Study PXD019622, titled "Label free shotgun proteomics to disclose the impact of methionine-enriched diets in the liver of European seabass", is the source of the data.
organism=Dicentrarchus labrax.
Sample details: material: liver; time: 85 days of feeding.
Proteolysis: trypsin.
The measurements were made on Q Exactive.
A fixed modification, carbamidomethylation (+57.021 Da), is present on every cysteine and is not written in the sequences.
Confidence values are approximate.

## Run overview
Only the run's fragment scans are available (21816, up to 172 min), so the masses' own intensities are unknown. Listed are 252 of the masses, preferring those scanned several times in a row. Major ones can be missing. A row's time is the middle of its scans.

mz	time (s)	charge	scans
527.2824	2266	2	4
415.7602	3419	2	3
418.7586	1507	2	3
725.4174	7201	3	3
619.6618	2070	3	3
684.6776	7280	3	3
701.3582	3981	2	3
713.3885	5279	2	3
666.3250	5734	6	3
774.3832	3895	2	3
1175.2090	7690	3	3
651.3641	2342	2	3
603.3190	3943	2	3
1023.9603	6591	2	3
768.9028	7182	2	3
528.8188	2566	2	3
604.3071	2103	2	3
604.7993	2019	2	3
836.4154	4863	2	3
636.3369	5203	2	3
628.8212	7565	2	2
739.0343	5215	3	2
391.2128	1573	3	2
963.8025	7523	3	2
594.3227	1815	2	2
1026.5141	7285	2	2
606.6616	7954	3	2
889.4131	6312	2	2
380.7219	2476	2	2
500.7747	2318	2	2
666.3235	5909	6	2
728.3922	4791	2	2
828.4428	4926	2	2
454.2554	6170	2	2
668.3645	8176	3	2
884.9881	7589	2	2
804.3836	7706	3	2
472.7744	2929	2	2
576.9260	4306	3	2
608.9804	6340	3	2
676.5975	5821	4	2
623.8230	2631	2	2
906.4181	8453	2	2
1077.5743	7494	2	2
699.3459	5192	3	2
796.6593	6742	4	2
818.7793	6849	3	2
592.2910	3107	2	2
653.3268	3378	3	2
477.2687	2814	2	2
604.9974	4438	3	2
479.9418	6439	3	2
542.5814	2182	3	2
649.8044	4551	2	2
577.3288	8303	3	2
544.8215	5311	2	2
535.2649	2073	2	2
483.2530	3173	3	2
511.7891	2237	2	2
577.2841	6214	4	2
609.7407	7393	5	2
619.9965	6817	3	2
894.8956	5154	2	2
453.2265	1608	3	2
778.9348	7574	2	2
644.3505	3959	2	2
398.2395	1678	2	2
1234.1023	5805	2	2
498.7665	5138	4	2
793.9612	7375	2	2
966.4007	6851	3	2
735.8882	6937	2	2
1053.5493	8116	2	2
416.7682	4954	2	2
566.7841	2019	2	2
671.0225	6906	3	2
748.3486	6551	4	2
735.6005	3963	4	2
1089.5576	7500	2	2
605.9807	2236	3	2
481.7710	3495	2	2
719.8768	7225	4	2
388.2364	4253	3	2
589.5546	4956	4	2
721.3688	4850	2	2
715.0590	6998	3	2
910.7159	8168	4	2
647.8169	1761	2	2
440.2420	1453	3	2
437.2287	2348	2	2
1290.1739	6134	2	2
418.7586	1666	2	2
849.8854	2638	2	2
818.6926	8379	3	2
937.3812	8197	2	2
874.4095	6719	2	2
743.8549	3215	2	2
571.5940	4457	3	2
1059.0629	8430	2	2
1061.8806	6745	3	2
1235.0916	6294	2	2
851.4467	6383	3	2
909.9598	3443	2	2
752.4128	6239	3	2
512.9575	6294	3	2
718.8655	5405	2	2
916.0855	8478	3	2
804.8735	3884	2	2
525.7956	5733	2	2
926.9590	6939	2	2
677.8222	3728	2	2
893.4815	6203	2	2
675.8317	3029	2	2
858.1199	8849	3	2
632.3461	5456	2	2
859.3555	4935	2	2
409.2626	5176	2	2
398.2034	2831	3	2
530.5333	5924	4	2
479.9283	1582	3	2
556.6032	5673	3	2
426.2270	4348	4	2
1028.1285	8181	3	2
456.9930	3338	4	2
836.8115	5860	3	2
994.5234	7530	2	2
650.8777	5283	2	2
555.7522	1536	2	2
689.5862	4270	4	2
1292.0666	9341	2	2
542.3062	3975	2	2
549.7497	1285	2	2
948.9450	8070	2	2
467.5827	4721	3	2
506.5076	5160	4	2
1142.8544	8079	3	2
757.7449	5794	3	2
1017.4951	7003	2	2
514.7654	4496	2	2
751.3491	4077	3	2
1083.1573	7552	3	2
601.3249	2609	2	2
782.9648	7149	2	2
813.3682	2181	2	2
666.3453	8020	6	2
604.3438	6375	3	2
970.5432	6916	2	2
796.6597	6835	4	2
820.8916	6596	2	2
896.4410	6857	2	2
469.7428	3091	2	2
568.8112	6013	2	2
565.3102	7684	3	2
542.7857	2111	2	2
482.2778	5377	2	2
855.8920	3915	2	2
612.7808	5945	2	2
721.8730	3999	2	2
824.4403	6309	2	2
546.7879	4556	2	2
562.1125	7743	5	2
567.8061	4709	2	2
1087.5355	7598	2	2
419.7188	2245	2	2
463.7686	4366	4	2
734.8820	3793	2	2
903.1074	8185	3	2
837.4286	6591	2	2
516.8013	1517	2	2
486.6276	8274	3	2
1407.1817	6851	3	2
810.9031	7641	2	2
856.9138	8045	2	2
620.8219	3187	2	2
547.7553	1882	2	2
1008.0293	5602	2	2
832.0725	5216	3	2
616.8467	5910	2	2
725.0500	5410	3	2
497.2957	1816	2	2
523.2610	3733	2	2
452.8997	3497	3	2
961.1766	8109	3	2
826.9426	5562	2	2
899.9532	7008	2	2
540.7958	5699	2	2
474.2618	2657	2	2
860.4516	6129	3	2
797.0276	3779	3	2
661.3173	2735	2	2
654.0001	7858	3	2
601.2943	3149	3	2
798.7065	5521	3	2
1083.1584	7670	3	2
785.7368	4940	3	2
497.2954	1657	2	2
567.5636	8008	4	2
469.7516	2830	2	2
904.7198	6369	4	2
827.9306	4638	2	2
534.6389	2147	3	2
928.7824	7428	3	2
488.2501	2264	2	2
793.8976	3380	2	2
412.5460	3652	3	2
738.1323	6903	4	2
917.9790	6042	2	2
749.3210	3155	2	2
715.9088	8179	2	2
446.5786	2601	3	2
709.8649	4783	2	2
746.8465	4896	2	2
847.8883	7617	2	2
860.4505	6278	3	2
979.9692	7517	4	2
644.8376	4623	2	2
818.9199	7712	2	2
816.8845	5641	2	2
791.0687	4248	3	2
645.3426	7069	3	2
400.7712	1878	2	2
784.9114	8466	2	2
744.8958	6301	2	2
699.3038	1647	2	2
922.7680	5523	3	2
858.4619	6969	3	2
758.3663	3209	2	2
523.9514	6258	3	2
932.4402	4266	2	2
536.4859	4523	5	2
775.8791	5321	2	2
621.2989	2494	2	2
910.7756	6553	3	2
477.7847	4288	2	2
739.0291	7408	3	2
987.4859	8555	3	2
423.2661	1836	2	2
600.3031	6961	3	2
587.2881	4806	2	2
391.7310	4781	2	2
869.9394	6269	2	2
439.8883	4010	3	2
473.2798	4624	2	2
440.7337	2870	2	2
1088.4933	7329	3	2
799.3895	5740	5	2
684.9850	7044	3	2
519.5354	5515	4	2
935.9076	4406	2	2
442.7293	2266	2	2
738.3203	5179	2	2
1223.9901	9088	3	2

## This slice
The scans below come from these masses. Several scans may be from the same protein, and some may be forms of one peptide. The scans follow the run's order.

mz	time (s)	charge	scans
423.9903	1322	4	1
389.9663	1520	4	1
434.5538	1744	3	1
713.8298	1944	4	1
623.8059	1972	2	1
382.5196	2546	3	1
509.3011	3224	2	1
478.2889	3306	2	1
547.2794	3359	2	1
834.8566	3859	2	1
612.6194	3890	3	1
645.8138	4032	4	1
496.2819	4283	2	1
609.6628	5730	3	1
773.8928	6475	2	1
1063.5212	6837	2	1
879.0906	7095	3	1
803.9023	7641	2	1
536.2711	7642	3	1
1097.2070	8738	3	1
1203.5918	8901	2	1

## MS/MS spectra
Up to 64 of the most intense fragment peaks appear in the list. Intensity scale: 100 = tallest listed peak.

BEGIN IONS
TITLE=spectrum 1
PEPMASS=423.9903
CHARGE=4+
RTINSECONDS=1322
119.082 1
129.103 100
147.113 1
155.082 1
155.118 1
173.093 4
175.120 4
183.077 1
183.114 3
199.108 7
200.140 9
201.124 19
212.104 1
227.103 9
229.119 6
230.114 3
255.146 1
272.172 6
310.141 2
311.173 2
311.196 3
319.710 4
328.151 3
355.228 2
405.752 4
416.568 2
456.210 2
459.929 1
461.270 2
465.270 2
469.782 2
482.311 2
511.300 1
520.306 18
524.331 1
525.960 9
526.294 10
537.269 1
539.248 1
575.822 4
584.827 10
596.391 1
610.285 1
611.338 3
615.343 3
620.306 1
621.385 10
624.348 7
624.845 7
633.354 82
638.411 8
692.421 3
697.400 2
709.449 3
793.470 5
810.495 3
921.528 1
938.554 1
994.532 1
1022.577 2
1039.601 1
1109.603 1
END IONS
Interpreted peaks:
175.120  y1
272.172  y2
638.411  y5
319.710  y5++
709.449  y6
355.228  y6++
810.495  y7
405.752  y7++
938.554  y8
469.782  y8++
1039.601  y9
520.306  y9++
584.827  y10++
633.354  y11++
697.400  y12++
465.270  y12+++
229.119  b2
255.146  y2-NH3
524.331  y4-NH3
621.385  y5-NH3
311.196  y5-NH3++
692.421  y6-NH3
793.470  y7-NH3
921.528  y8-NH3
461.270  y8-NH3++
1022.577  y9-NH3
511.300  y9-H2O++
575.822  y10-H2O++
624.348  y11-H2O++
624.845  y11-NH3++
201.124  a2
155.082  internal TA-H2O
173.093  internal TA
199.108  internal PE-CO
200.140  internal AK
212.104  internal TQ-H2O
227.103  internal PE
230.114  internal TQ
310.141  internal PET-H2O
328.151  internal PET
456.210  internal PETQ
Match: VEAKPETQTAPLRPR, 0.99
Protein: G3BP stress granule assembly factor 2a (g3bp2a, A0A8C4F6K2)

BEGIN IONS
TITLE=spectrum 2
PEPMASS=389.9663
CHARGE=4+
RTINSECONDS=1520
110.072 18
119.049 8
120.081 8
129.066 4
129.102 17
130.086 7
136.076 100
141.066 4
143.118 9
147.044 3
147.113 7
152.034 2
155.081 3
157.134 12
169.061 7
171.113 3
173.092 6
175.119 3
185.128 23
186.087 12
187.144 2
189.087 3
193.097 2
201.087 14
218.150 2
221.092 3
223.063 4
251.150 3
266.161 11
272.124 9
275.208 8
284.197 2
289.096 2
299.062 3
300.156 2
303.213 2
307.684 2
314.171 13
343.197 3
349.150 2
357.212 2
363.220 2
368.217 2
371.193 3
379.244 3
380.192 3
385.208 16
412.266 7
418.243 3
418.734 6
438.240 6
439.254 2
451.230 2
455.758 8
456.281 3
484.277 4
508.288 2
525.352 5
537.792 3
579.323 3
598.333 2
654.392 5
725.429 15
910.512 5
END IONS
Interpreted peaks:
147.113  y1
275.208  y2
412.266  y3
525.352  y4
654.392  y5
725.429  y6
363.220  y6++
910.512  y8
455.758  y8++
185.128  b2
314.171  b3
385.208  b4
484.277  b5
129.102  y1-H2O
130.086  y1-NH3
418.243  y7-H2O++
418.734  y7-NH3++
157.134  a2
357.212  a4
456.281  a5
143.118  internal AV-CO
171.113  internal AV
173.092  internal AE-CO
186.087  internal GQ
193.097  internal YG-CO
201.087  internal AE
221.092  internal YG
251.150  internal IH
266.161  internal HK
272.124  internal AEA
300.156  internal EAV
349.150  internal YGQ
371.193  internal AEAV
379.244  internal IHK
380.192  internal EIH
451.230  internal AEIH
508.288  internal EIHK
110.072  Imm-H
136.076  Imm-Y
Match: LAEAVYGQAEIHKK, 0.99
Protein: G3BP stress granule assembly factor 2a (g3bp2a, A0A8C4F6K2)

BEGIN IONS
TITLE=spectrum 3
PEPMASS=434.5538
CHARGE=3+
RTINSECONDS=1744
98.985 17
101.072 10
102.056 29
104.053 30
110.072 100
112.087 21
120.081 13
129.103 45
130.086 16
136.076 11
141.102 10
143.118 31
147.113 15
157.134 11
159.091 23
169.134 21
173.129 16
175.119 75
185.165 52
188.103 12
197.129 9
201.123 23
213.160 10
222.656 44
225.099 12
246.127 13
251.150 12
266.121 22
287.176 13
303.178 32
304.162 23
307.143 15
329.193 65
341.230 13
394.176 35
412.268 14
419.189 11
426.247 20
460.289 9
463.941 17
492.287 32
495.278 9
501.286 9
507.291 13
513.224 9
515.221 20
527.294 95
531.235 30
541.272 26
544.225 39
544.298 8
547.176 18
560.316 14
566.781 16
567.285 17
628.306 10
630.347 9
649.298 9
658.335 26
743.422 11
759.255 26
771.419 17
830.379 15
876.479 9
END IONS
Interpreted peaks:
147.113  y1
307.143  y2
394.176  y3
531.235  y4
266.121  y4++
341.230  b3
412.268  b4
527.294  b5
658.335  b6
771.419  b7
129.103  y1-H2O
130.086  y1-NH3
513.224  y4-H2O
743.422  a7
104.053  Imm-M
110.072  Imm-H
112.087  Imm-R-NH3
Match: RAIADMLHSCK, 0.99
Protein: Talin 1 (A0A8C4IDA6)

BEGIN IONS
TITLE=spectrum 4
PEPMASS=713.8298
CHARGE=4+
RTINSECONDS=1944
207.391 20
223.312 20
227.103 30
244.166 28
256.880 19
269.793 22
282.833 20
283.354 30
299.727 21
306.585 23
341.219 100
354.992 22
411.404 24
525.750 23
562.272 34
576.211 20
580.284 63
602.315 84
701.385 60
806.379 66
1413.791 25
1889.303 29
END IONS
Interpreted peaks:
244.166  y2
341.219  y3
602.315  y6
701.385  y7
580.284  b6
806.379  b8
562.272  b6-H2O
227.103  internal PE
Match: HQAAATPEPPQKDDDEEEYVSSSPPK, 0.60
Protein: Death-associated protein (DAP1, E6ZIF3), if the peptide is right

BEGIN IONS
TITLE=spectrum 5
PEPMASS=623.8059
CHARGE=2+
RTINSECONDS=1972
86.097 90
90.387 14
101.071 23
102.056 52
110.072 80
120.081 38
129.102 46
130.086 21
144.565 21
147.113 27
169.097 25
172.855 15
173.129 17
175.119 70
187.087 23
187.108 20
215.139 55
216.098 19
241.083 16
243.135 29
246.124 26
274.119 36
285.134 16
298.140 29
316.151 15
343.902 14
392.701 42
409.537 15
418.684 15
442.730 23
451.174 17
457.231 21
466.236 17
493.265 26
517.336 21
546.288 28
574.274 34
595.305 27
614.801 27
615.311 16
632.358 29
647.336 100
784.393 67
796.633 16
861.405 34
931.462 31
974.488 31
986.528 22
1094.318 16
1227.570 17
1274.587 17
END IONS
Interpreted peaks:
175.119  y1
546.288  y4
647.336  y5
784.393  y6
392.701  y6++
931.462  y7
466.236  y7++
574.274  y9++
187.108  b2
316.151  b3
457.231  y7-H2O++
169.097  b2-H2O
298.140  b3-H2O
614.801  p-H2O++
215.139  internal EL-CO
243.135  internal EL
285.134  internal FH
86.097  Imm-L/I
102.056  Imm-E
110.072  Imm-H
120.081  Imm-F
Match: VSEFHTELER, 0.99
Protein: 26S proteasome non-ATPase regulatory subunit 8 (psmd8, A0A8P4KF34)

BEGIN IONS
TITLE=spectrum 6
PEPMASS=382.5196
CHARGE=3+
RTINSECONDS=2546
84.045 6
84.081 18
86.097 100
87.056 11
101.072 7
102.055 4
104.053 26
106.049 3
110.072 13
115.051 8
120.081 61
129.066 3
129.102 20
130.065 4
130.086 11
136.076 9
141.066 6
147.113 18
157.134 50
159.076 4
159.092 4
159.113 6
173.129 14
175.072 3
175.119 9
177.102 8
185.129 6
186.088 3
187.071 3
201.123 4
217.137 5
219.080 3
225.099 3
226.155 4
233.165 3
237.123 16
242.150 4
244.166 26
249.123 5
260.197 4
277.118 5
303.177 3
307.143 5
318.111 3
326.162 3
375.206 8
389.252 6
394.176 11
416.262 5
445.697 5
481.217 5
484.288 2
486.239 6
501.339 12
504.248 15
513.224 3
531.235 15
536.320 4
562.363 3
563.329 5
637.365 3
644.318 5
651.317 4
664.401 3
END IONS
Compared with scan 3, the neutral mass is about 156.10 Da lighter. Recurring here: scan 3's y1, y2, y3 and y4. Shifted by that mass: that scan's b3 to 185.129 (b2 here).
Interpreted peaks:
147.113  y1
307.143  y2
394.176  y3
531.235  y4
644.318  y5
445.697  y7++
481.217  y8++
185.129  b2
129.102  y1-H2O
130.086  y1-NH3
513.224  y4-H2O
157.134  a2
159.076  internal AD-CO
187.071  internal AD
225.099  internal HS
318.111  internal ADM
84.081  Imm-K-NH3
86.097  Imm-L/I
104.053  Imm-M
110.072  Imm-H
Match: AIADMLHSCK, 0.99
Protein: Talin 1 (A0A8C4IDA6)

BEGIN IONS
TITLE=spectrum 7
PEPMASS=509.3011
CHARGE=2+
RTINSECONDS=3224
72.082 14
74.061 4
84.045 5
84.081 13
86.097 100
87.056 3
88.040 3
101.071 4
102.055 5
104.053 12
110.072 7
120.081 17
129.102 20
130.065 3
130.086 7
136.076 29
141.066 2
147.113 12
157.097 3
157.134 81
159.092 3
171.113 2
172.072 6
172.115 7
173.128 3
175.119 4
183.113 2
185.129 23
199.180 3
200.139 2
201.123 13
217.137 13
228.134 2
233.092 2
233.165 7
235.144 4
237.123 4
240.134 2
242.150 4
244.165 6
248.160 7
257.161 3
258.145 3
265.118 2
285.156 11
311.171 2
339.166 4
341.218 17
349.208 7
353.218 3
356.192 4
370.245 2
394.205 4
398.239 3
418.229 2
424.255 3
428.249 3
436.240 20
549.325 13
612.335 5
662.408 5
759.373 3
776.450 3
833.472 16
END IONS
Interpreted peaks:
147.113  y1
248.160  y2
349.208  y3
436.240  y4
549.325  y5
662.408  y6
776.450  y7
833.472  y8
185.129  b2
242.150  b3
356.192  b4
129.102  y1-H2O
130.086  y1-NH3
418.229  y4-H2O
339.166  b4-NH3
157.134  a2
171.113  internal LG
172.072  internal GN
173.128  internal IS-CO
183.113  internal IS-H2O
200.139  internal NL-CO
201.123  internal IS
228.134  internal NL
285.156  internal LGN
341.218  internal NLI
398.239  internal LGNL
428.249  internal NLIS
74.061  Imm-T
84.081  Imm-K-NH3
86.097  Imm-L/I
87.056  Imm-N
Match: ALGNLISTTK, 0.99
Protein: Talin 1 (A0A8C4IDA6)

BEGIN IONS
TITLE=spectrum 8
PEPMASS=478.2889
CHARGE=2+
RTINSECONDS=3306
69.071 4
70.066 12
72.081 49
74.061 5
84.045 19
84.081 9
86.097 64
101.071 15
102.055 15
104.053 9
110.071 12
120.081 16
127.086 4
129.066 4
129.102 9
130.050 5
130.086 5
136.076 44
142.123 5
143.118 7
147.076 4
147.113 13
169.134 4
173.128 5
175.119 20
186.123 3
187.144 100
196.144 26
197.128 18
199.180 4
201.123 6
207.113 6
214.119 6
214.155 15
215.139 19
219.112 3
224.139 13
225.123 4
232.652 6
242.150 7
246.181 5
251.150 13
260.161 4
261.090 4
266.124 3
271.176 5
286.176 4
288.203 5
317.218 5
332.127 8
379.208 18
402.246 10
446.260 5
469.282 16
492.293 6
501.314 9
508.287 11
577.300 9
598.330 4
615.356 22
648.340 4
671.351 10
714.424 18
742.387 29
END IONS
Interpreted peaks:
175.119  y1
288.203  y2
402.246  y3
501.314  y4
615.356  y5
714.424  y6
242.150  b2
271.176  y2-NH3
598.330  y5-NH3
224.139  b2-H2O
225.123  b2-NH3
101.071  a1
214.155  a2
469.282  p-H2O++
72.081  Imm-V
84.045  Imm-Q-NH3
86.097  Imm-L/I
Match: QLVNVNLR, 0.99
Protein: UDP-glucose ceramide glucosyltransferase-like 1 (uggt1, A0A8C4EPZ9)
Likely also present: IHQIEYAMEAVK, 3+, precursor 477.92. Ions: y1 147.113, y2 246.181, b2 251.150, y3 317.218, b3 379.208, y4 446.260, b4 492.293, y5 577.300, y6 648.340

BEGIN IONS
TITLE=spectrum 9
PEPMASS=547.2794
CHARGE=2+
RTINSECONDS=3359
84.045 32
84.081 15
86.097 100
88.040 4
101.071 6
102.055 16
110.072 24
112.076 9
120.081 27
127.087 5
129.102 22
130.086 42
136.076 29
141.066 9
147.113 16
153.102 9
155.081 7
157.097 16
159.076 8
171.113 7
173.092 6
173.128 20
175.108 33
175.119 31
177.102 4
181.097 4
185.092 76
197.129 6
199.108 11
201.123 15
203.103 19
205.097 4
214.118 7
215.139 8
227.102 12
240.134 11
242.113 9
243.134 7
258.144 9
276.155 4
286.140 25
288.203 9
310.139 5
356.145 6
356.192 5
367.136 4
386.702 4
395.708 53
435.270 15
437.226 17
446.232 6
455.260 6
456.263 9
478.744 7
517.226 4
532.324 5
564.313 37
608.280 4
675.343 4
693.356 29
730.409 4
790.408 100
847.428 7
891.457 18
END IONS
Interpreted peaks:
175.119  y1
288.203  y2
435.270  y3
564.313  y4
693.356  y5
790.408  y6
395.708  y6++
891.457  y7
446.232  y7++
203.103  b2
675.343  y5-H2O
386.702  y6-H2O++
437.226  y7-H2O++
185.092  b2-H2O
286.140  b3-H2O
175.108  a2
276.155  a3
171.113  internal TP-CO
181.097  internal TP-H2O
199.108  internal TP
227.102  internal PE
356.145  internal PEE
84.045  Imm-E-H2O
86.097  Imm-L/I
102.055  Imm-E
120.081  Imm-F
Match: TTTPEEFIR, 0.99
Protein: Talin 1 (A0A8C4IDA6)

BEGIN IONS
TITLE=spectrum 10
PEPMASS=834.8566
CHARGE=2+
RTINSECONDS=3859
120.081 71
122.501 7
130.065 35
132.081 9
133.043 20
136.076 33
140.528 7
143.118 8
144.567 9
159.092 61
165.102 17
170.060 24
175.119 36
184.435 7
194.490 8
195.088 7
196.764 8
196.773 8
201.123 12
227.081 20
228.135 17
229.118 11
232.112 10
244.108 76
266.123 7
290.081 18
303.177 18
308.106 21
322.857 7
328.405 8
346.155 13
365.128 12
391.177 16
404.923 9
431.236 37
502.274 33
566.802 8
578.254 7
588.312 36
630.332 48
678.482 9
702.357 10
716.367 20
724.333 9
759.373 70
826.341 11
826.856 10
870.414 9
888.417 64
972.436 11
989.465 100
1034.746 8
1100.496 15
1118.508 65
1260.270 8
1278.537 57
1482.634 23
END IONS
Interpreted peaks:
175.119  y1
303.177  y2
431.236  y3
502.274  y4
630.332  y5
759.373  y6
888.417  y7
989.465  y8
1118.508  y9
1278.537  y10
1482.634  y12
244.108  b2
391.177  b3
870.414  y7-H2O
972.436  y8-NH3
1100.496  y9-H2O
826.341  p-NH3++
290.081  internal CE
308.106  internal FC
365.128  internal GFC
120.081  Imm-F
133.043  Imm-C(cam)
159.092  Imm-W
Match: WGFCETEEQAQQR, 0.99
Protein: Protein sel-1 homolog 1 (sel1l, A0A8P4G4M3)

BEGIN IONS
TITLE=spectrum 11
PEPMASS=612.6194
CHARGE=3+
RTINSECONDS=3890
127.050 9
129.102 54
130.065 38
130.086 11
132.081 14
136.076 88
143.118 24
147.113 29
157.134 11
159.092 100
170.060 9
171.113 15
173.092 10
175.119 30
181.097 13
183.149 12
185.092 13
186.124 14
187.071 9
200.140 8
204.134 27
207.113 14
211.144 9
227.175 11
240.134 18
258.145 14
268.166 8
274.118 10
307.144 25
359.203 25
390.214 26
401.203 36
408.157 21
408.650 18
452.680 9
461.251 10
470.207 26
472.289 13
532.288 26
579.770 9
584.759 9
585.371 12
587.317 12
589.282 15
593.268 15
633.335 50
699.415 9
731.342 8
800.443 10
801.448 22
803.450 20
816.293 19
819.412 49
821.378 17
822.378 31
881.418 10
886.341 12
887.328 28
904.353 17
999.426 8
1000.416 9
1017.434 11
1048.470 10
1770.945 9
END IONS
Interpreted peaks:
147.113  y1
204.134  y2
390.214  y3
461.251  y4
532.288  y5
633.335  y6
819.412  y7
904.353  b8
452.680  b8++
1017.434  b9
129.102  y1-H2O
130.086  y1-NH3
186.124  y2-H2O
401.203  y7-H2O++
816.293  b7-NH3
408.157  b7-H2O++
408.650  b7-NH3++
886.341  b8-H2O
887.328  b8-NH3
999.426  b9-H2O
1000.416  b9-NH3
173.092  internal TA
187.071  internal DA
159.092  Imm-W
Match: QEHAHDDAIWTAAWGK, 0.99
Protein: Superkiller complex protein 8 (skic8, A0A8C4IHG8)

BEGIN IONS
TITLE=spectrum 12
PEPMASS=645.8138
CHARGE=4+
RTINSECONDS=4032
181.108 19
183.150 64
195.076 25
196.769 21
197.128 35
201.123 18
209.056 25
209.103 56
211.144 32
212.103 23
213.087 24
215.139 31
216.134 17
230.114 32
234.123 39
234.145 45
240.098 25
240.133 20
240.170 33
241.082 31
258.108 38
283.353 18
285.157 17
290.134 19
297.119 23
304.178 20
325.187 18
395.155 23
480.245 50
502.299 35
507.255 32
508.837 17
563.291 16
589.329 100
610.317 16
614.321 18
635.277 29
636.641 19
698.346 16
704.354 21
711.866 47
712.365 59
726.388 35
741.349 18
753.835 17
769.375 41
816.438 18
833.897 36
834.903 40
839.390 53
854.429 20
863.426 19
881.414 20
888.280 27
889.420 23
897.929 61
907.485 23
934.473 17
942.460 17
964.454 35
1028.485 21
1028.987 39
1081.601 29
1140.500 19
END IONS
Interpreted peaks:
502.299  y4
589.329  y5
726.388  y6
711.866  y12++
769.375  y13++
833.897  y14++
897.929  y15++
1028.485  y17++
258.108  b2
889.420  y15-NH3++
240.098  b2-H2O
241.082  b2-NH3
297.119  b3-H2O
395.155  b4-NH3
507.255  b5-H2O
1140.500  b10-H2O
839.390  b15-NH3++
230.114  a2
325.187  internal PIN
712.365  y12++ 13C
1028.987  y17++ 13C
Match: QEGPINFQEDVRPSPCHSLVDR, 0.90
Protein: Large ribosomal subunit protein mL38 (A0A8C4DXI2)

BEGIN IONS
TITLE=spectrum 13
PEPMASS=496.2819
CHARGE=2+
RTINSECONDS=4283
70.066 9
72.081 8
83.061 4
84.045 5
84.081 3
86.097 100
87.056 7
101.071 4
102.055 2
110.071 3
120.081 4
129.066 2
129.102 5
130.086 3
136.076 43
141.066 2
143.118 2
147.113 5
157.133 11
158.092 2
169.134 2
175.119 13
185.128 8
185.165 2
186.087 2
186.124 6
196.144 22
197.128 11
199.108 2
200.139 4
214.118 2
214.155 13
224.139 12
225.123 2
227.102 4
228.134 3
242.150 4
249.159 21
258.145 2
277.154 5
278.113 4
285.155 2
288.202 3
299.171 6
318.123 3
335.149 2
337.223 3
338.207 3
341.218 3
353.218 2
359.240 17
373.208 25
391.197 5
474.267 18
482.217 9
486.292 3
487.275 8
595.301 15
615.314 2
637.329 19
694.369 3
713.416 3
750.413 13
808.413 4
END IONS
Interpreted peaks:
175.119  y1
288.202  y2
359.240  y3
474.267  y4
637.329  y5
750.413  y6
242.150  b2
158.092  y1-NH3
224.139  b2-H2O
225.123  b2-NH3
337.223  b3-H2O
338.207  b3-NH3
615.314  b5-H2O
101.071  a1
214.155  a2
487.275  p-H2O++
249.159  internal LY-CO
277.154  internal LY
84.045  Imm-Q-NH3
86.097  Imm-L/I
136.076  Imm-Y
Match: QLLYDAIR, 0.99
Protein: UDP-glucose ceramide glucosyltransferase-like 1 (uggt1, A0A8C4EPZ9)
Likely also present: LANVLFCR, 2+, precursor 496.77. Ions: b2 185.128, b3 299.171, y2 335.149, y3 482.217, y4 595.301, y5 694.369, y6 808.413

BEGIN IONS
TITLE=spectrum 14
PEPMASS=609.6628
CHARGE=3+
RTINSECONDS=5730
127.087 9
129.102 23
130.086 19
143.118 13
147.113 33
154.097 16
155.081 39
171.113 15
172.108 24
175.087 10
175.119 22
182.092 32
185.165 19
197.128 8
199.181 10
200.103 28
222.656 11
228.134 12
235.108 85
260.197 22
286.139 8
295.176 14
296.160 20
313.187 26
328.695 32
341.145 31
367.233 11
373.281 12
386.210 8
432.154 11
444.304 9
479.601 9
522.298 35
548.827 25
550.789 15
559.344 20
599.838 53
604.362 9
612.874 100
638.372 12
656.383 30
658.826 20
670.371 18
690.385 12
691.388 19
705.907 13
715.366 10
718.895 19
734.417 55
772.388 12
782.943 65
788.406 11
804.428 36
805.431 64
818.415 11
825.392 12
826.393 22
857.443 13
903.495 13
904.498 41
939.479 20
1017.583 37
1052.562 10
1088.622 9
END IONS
Interpreted peaks:
175.119  y1
444.304  y3
222.656  y3++
656.383  y5
328.695  y5++
386.210  y6++
550.789  y9++
658.826  y11++
715.366  y12++
772.388  y13++
857.443  y15++
171.113  b2
638.372  y5-H2O
818.415  b15-NH3++
143.118  a2
Match: LGLNLTDTIDDPDLRR, 0.90
Protein: Importin 4 (A0A8C4E1N5)
Likely also present: QALVNMGEILK, 2+, precursor 608.34. Ions: y1 147.113, b2 200.103, y2 260.197, b3 313.187, y3 373.281, y5 559.344, y6 690.385, y7 804.428, y8 903.495

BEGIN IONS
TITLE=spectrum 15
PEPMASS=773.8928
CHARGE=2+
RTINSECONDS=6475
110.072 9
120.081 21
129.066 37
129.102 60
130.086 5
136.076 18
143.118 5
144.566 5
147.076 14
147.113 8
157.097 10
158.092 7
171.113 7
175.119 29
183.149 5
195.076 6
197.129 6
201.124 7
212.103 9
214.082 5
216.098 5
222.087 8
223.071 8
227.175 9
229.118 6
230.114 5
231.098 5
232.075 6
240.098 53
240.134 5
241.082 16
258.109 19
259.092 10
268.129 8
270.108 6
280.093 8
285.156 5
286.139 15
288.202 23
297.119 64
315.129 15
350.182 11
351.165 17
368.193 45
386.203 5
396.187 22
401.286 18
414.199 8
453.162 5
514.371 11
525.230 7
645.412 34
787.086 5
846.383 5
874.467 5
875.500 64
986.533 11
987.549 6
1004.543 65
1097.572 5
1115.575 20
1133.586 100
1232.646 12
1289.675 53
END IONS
Interpreted peaks:
175.119  y1
288.202  y2
401.286  y3
514.371  y4
645.412  y5
875.500  y7
1004.543  y8
1133.586  y9
1232.646  y10
1289.675  y11
258.109  b2
315.129  b3
414.199  b4
158.092  y1-NH3
986.533  y8-H2O
1115.575  y9-H2O
240.098  b2-H2O
241.082  b2-NH3
297.119  b3-H2O
396.187  b4-H2O
525.230  b5-H2O
230.114  a2
386.203  a4
129.102  internal GV-CO
157.097  internal GV
201.124  internal VE-CO
227.175  internal LL
229.118  internal VE
231.098  internal ET
259.092  internal EE
268.129  internal GVE-H2O
285.156  internal QGV
286.139  internal GVE
Match: EQGVEETEMLLLR, 0.99
Protein: Talin 1 (A0A8C4IDA6)

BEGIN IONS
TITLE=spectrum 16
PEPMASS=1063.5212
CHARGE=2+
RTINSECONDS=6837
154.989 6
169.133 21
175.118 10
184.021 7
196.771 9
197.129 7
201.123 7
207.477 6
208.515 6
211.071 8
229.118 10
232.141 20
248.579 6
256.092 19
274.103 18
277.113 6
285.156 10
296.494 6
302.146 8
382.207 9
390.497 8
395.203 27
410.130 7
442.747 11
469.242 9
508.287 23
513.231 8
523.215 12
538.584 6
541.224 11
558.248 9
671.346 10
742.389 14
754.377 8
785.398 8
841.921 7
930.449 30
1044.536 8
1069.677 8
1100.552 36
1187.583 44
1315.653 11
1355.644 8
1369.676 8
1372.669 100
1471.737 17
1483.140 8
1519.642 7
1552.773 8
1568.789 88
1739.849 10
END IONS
Interpreted peaks:
175.118  y1
232.141  y2
395.203  y3
508.287  y4
671.346  y5
742.389  y6
930.449  y8
1100.552  y10
1187.583  y11
1315.653  y12
1372.669  y13
1471.737  y14
1568.789  y15
841.921  y16++
1739.849  y17
274.103  b3
558.248  b6
754.377  b8
1355.644  y13-NH3
256.092  b3-H2O
541.224  b6-NH3
169.133  internal PV-CO
197.129  internal PV
201.123  internal DL-CO
229.118  internal DL
285.156  internal LGN
382.207  internal LGNP
469.242  internal PVGQS
Match: ASDLGNPVGQSGLGMAYLYGR, 0.99
Protein: Protein sel-1 homolog 1 (sel1l, A0A8P4G4M3)

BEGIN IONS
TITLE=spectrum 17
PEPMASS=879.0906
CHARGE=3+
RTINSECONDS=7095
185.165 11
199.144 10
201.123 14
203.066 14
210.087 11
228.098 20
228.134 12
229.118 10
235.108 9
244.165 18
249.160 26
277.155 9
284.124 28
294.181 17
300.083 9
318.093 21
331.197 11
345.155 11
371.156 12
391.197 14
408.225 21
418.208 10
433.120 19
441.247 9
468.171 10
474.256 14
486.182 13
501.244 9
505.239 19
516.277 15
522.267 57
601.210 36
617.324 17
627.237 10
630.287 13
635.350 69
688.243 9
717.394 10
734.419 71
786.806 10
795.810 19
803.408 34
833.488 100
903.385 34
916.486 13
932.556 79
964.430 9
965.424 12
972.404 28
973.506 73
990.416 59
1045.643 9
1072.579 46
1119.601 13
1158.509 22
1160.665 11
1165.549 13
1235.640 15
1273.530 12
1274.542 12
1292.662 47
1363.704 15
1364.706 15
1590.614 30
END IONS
Interpreted peaks:
294.181  y2
408.225  y3
522.267  y4
635.350  y5
734.419  y6
833.488  y7
932.556  y8
1045.643  y9
1160.665  y10
277.155  b2
501.244  b4
630.287  b5
903.385  b8
990.416  b9
1158.509  b11
1273.530  b12
1590.614  b15
795.810  b15++
391.197  y3-NH3
505.239  y4-NH3
717.394  y6-NH3
972.404  b9-H2O
786.806  b15-H2O++
249.160  a2
199.144  internal VV
201.123  internal DI-CO
203.066  internal DS
228.134  internal LN
229.118  internal DI
284.124  internal PAD
300.083  internal DSD-H2O
318.093  internal DSD
371.156  internal DSPA
433.120  internal DSDD
441.247  internal VLNN
486.182  internal PADSD
601.210  internal PADSDD
1274.542  b12 13C
Match: IYSHEGTDSPADSDDIVVVLNNFK, 0.99
Protein: UDP-glucose ceramide glucosyltransferase-like 1 (uggt1, A0A8C4EPZ9)

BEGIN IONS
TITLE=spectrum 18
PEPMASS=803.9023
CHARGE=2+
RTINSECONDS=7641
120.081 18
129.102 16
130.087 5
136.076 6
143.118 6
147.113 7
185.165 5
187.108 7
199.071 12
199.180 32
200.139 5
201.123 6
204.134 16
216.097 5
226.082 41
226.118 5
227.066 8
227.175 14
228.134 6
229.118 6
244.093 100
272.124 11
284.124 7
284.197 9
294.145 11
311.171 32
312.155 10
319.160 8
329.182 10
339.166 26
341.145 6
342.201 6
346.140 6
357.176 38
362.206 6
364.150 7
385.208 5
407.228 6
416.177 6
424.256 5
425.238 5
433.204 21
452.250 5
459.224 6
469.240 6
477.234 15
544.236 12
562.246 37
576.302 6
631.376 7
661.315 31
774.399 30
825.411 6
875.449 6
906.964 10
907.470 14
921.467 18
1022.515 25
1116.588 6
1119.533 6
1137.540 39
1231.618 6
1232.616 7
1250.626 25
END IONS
Interpreted peaks:
147.113  y1
204.134  y2
319.160  y3
433.204  y4
562.246  y5
661.315  y6
774.399  y7
921.467  y8
1022.515  y9
1137.540  y10
1250.626  y11
244.093  b2
357.176  b3
129.102  y1-H2O
130.087  y1-NH3
187.108  y2-NH3
416.177  y4-NH3
544.236  y5-H2O
1119.533  y10-H2O
1232.616  y11-H2O
226.082  b2-H2O
227.066  b2-NH3
339.166  b3-H2O
452.250  b4-H2O
216.097  a2
329.182  a3
199.180  internal II-CO
200.139  internal NI-CO
201.123  internal ID-CO
227.175  internal II
228.134  internal NI
229.118  internal ID
342.201  internal IID
346.140  internal DTF-H2O
362.206  internal TFL
364.150  internal DTF
477.234  internal IDTF
120.081  Imm-F
Match: ENIIDTFLVENDGK, 0.99
Protein: Glycylpeptide N-tetradecanoyltransferase (nmt1a, A0A8C4HDV4)

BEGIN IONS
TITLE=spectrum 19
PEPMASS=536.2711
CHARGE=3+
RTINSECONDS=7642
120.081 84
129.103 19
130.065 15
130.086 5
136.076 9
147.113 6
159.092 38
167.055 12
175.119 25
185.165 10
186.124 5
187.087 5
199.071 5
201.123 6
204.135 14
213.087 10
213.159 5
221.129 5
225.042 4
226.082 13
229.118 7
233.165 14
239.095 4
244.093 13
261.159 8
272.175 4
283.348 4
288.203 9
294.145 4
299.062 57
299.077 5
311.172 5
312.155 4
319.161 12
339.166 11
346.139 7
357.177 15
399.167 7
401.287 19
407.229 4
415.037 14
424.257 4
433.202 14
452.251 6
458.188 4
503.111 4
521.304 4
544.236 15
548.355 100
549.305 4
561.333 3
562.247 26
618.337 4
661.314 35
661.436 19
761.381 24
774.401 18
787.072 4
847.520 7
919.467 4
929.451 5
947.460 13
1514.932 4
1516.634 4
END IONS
Same neutral mass as scan 18, in a different charge state and at about the same time. Recurring here: scan 18's b3, y1, y2, y3, y4, y5, y6 and y7.
Interpreted peaks:
147.113  y1
204.135  y2
319.161  y3
433.202  y4
562.247  y5
661.314  y6
774.401  y7
244.093  b2
357.177  b3
129.103  y1-H2O
130.086  y1-NH3
186.124  y2-H2O
544.236  y5-H2O
226.082  b2-H2O
339.166  b3-H2O
452.251  b4-H2O
929.451  b8-NH3
458.188  internal VEND
120.081  Imm-F
Match: ENIIDTFLVENDGK, 0.99
Protein: Glycylpeptide N-tetradecanoyltransferase (nmt1a, A0A8C4HDV4)
Likely also present: KVGYTPDWIFLLR, 3+, precursor 536.64. Ions: y1 175.119, y2 288.203, y3 401.287, y4 548.355, b5 549.305, y5 661.436, b7 761.381, y6 847.520, b8 947.460

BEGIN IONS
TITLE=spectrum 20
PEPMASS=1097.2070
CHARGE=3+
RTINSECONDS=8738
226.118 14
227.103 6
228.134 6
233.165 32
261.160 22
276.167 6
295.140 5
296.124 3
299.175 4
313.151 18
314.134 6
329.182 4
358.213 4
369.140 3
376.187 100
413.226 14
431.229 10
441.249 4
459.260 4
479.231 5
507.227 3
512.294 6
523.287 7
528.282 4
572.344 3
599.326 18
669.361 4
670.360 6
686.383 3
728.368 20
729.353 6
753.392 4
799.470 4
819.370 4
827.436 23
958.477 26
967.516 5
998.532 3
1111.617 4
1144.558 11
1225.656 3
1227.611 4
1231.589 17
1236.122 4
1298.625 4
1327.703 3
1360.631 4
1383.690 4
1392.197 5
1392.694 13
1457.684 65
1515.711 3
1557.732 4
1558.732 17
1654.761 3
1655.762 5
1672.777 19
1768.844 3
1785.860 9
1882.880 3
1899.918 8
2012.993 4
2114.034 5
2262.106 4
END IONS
Interpreted peaks:
276.167  y2
413.226  y3
512.294  y4
599.326  y5
728.368  y6
827.436  y7
958.477  y8
1144.558  y9
1231.589  y10
1360.631  y11
1457.684  y12
729.353  y12++
1558.732  y13
1672.777  y14
1785.860  y15
1899.918  y16
2012.993  y17
2114.034  y18
1236.122  y21++
1392.197  y24++
261.160  b2
376.187  b3
507.227  b4
819.370  b7
1654.761  y14-H2O
1655.762  y14-NH3
1768.844  y15-NH3
1882.880  y16-NH3
1227.611  y21-NH3++
1383.690  y24-NH3++
233.165  a2
479.231  a4
226.118  internal PQ
227.103  internal PE
228.134  internal LN
295.140  internal PQS-H2O
296.124  internal PES-H2O
313.151  internal PQS
314.134  internal PES
329.182  internal TLN
358.213  internal PLF
459.260  internal PLFT
523.287  internal PQSPL
572.344  internal PLFTL
670.360  internal PQSPLF
686.383  internal PLFTLN
1392.694  y24++ 13C
Match: FLDMPQSPLFTLNLNTPESWMVESVHTR, 0.99
Protein: UDP-glucose ceramide glucosyltransferase-like 1 (uggt1, A0A8C4EPZ9)

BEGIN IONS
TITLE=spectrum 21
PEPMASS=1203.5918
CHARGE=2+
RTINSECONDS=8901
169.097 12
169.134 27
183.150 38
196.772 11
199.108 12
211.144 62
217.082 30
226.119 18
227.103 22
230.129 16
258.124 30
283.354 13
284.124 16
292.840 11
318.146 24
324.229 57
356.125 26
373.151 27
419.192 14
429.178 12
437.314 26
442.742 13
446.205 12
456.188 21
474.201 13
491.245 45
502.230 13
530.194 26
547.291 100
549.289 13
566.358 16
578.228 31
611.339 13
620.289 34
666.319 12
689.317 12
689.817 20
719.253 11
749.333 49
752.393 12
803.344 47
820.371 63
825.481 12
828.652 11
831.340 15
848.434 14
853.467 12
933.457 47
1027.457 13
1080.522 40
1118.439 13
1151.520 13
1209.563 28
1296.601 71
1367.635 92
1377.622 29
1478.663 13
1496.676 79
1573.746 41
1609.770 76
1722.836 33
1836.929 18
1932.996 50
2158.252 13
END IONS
Interpreted peaks:
491.245  y4
620.289  y5
749.333  y6
820.371  y7
933.457  y8
1080.522  y9
1209.563  y10
1296.601  y11
1367.635  y12
1496.676  y13
1609.770  y14
1722.836  y15
1932.996  y17
258.124  b2
373.151  b3
474.201  b4
803.344  y7-NH3
1478.663  y13-H2O
456.188  b4-H2O
666.319  b6-H2O
230.129  a2
446.205  a4
183.150  internal PL-CO
199.108  internal TP
211.144  internal PL
217.082  internal DT
324.229  internal PLL
437.314  internal PLLL
566.358  internal PLLLE
Match: WADTPLLLEASEFLAEESQEK, 0.99
Protein: UDP-glucose ceramide glucosyltransferase-like 1 (uggt1, A0A8C4EPZ9)

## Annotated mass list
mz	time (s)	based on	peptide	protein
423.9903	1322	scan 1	VEAKPETQTAPLRPR	g3bp2a
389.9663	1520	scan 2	LAEAVYGQAEIHKK	g3bp2a
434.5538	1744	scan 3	RAIADMLHSCK	Talin 1 (A0A8C4IDA6)
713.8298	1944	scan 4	HQAAATPEPPQKDDDEEEYVSSSPPK (uncertain)	DAP1, if the peptide is right
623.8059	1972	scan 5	VSEFHTELER	psmd8
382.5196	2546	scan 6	AIADMLHSCK	Talin 1 (A0A8C4IDA6)
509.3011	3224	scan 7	ALGNLISTTK	Talin 1 (A0A8C4IDA6)
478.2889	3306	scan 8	QLVNVNLR	uggt1
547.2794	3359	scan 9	TTTPEEFIR	Talin 1 (A0A8C4IDA6)
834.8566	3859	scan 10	WGFCETEEQAQQR	sel1l
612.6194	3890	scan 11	QEHAHDDAIWTAAWGK	skic8
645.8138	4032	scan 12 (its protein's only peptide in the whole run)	QEGPINFQEDVRPSPCHSLVDR	Large ribosomal subunit protein mL38 (A0A8C4DXI2) (rests on one peptide)
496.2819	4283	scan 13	QLLYDAIR	uggt1
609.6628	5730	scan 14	LGLNLTDTIDDPDLRR	Importin 4 (A0A8C4E1N5)
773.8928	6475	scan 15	EQGVEETEMLLLR	Talin 1 (A0A8C4IDA6)
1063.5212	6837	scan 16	ASDLGNPVGQSGLGMAYLYGR	sel1l
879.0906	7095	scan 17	IYSHEGTDSPADSDDIVVVLNNFK	uggt1
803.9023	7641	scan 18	ENIIDTFLVENDGK	nmt1a
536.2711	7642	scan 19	ENIIDTFLVENDGK	nmt1a
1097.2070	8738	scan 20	FLDMPQSPLFTLNLNTPESWMVESVHTR	uggt1
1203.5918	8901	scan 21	WADTPLLLEASEFLAEESQEK	uggt1

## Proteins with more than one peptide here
- Scans 1 and 2: 2 peptides of G3BP stress granule assembly factor 2a (g3bp2a, A0A8C4F6K2). These scans cover residues 74-87 and 303-317 of its 511 residues.
- Scans 3, 6, 7, 9 and 15: 5 peptides of Talin 1 (A0A8C4IDA6). These scans cover residues 208-220, 2114-2123, 2193-2201 and 2234-2244 of its 2567 residues.
- Scans 8, 13, 17, 20 and 21: 5 peptides of UDP-glucose ceramide glucosyltransferase-like 1 (uggt1, A0A8C4EPZ9). These scans cover residues 47-67, 767-774, 1003-1010, 1052-1079 and 1169-1192 of its 1538 residues.
- Scans 10 and 16: 2 peptides of Protein sel-1 homolog 1 (sel1l, A0A8P4G4M3). These scans cover residues 159-171 and 435-455 of its 814 residues.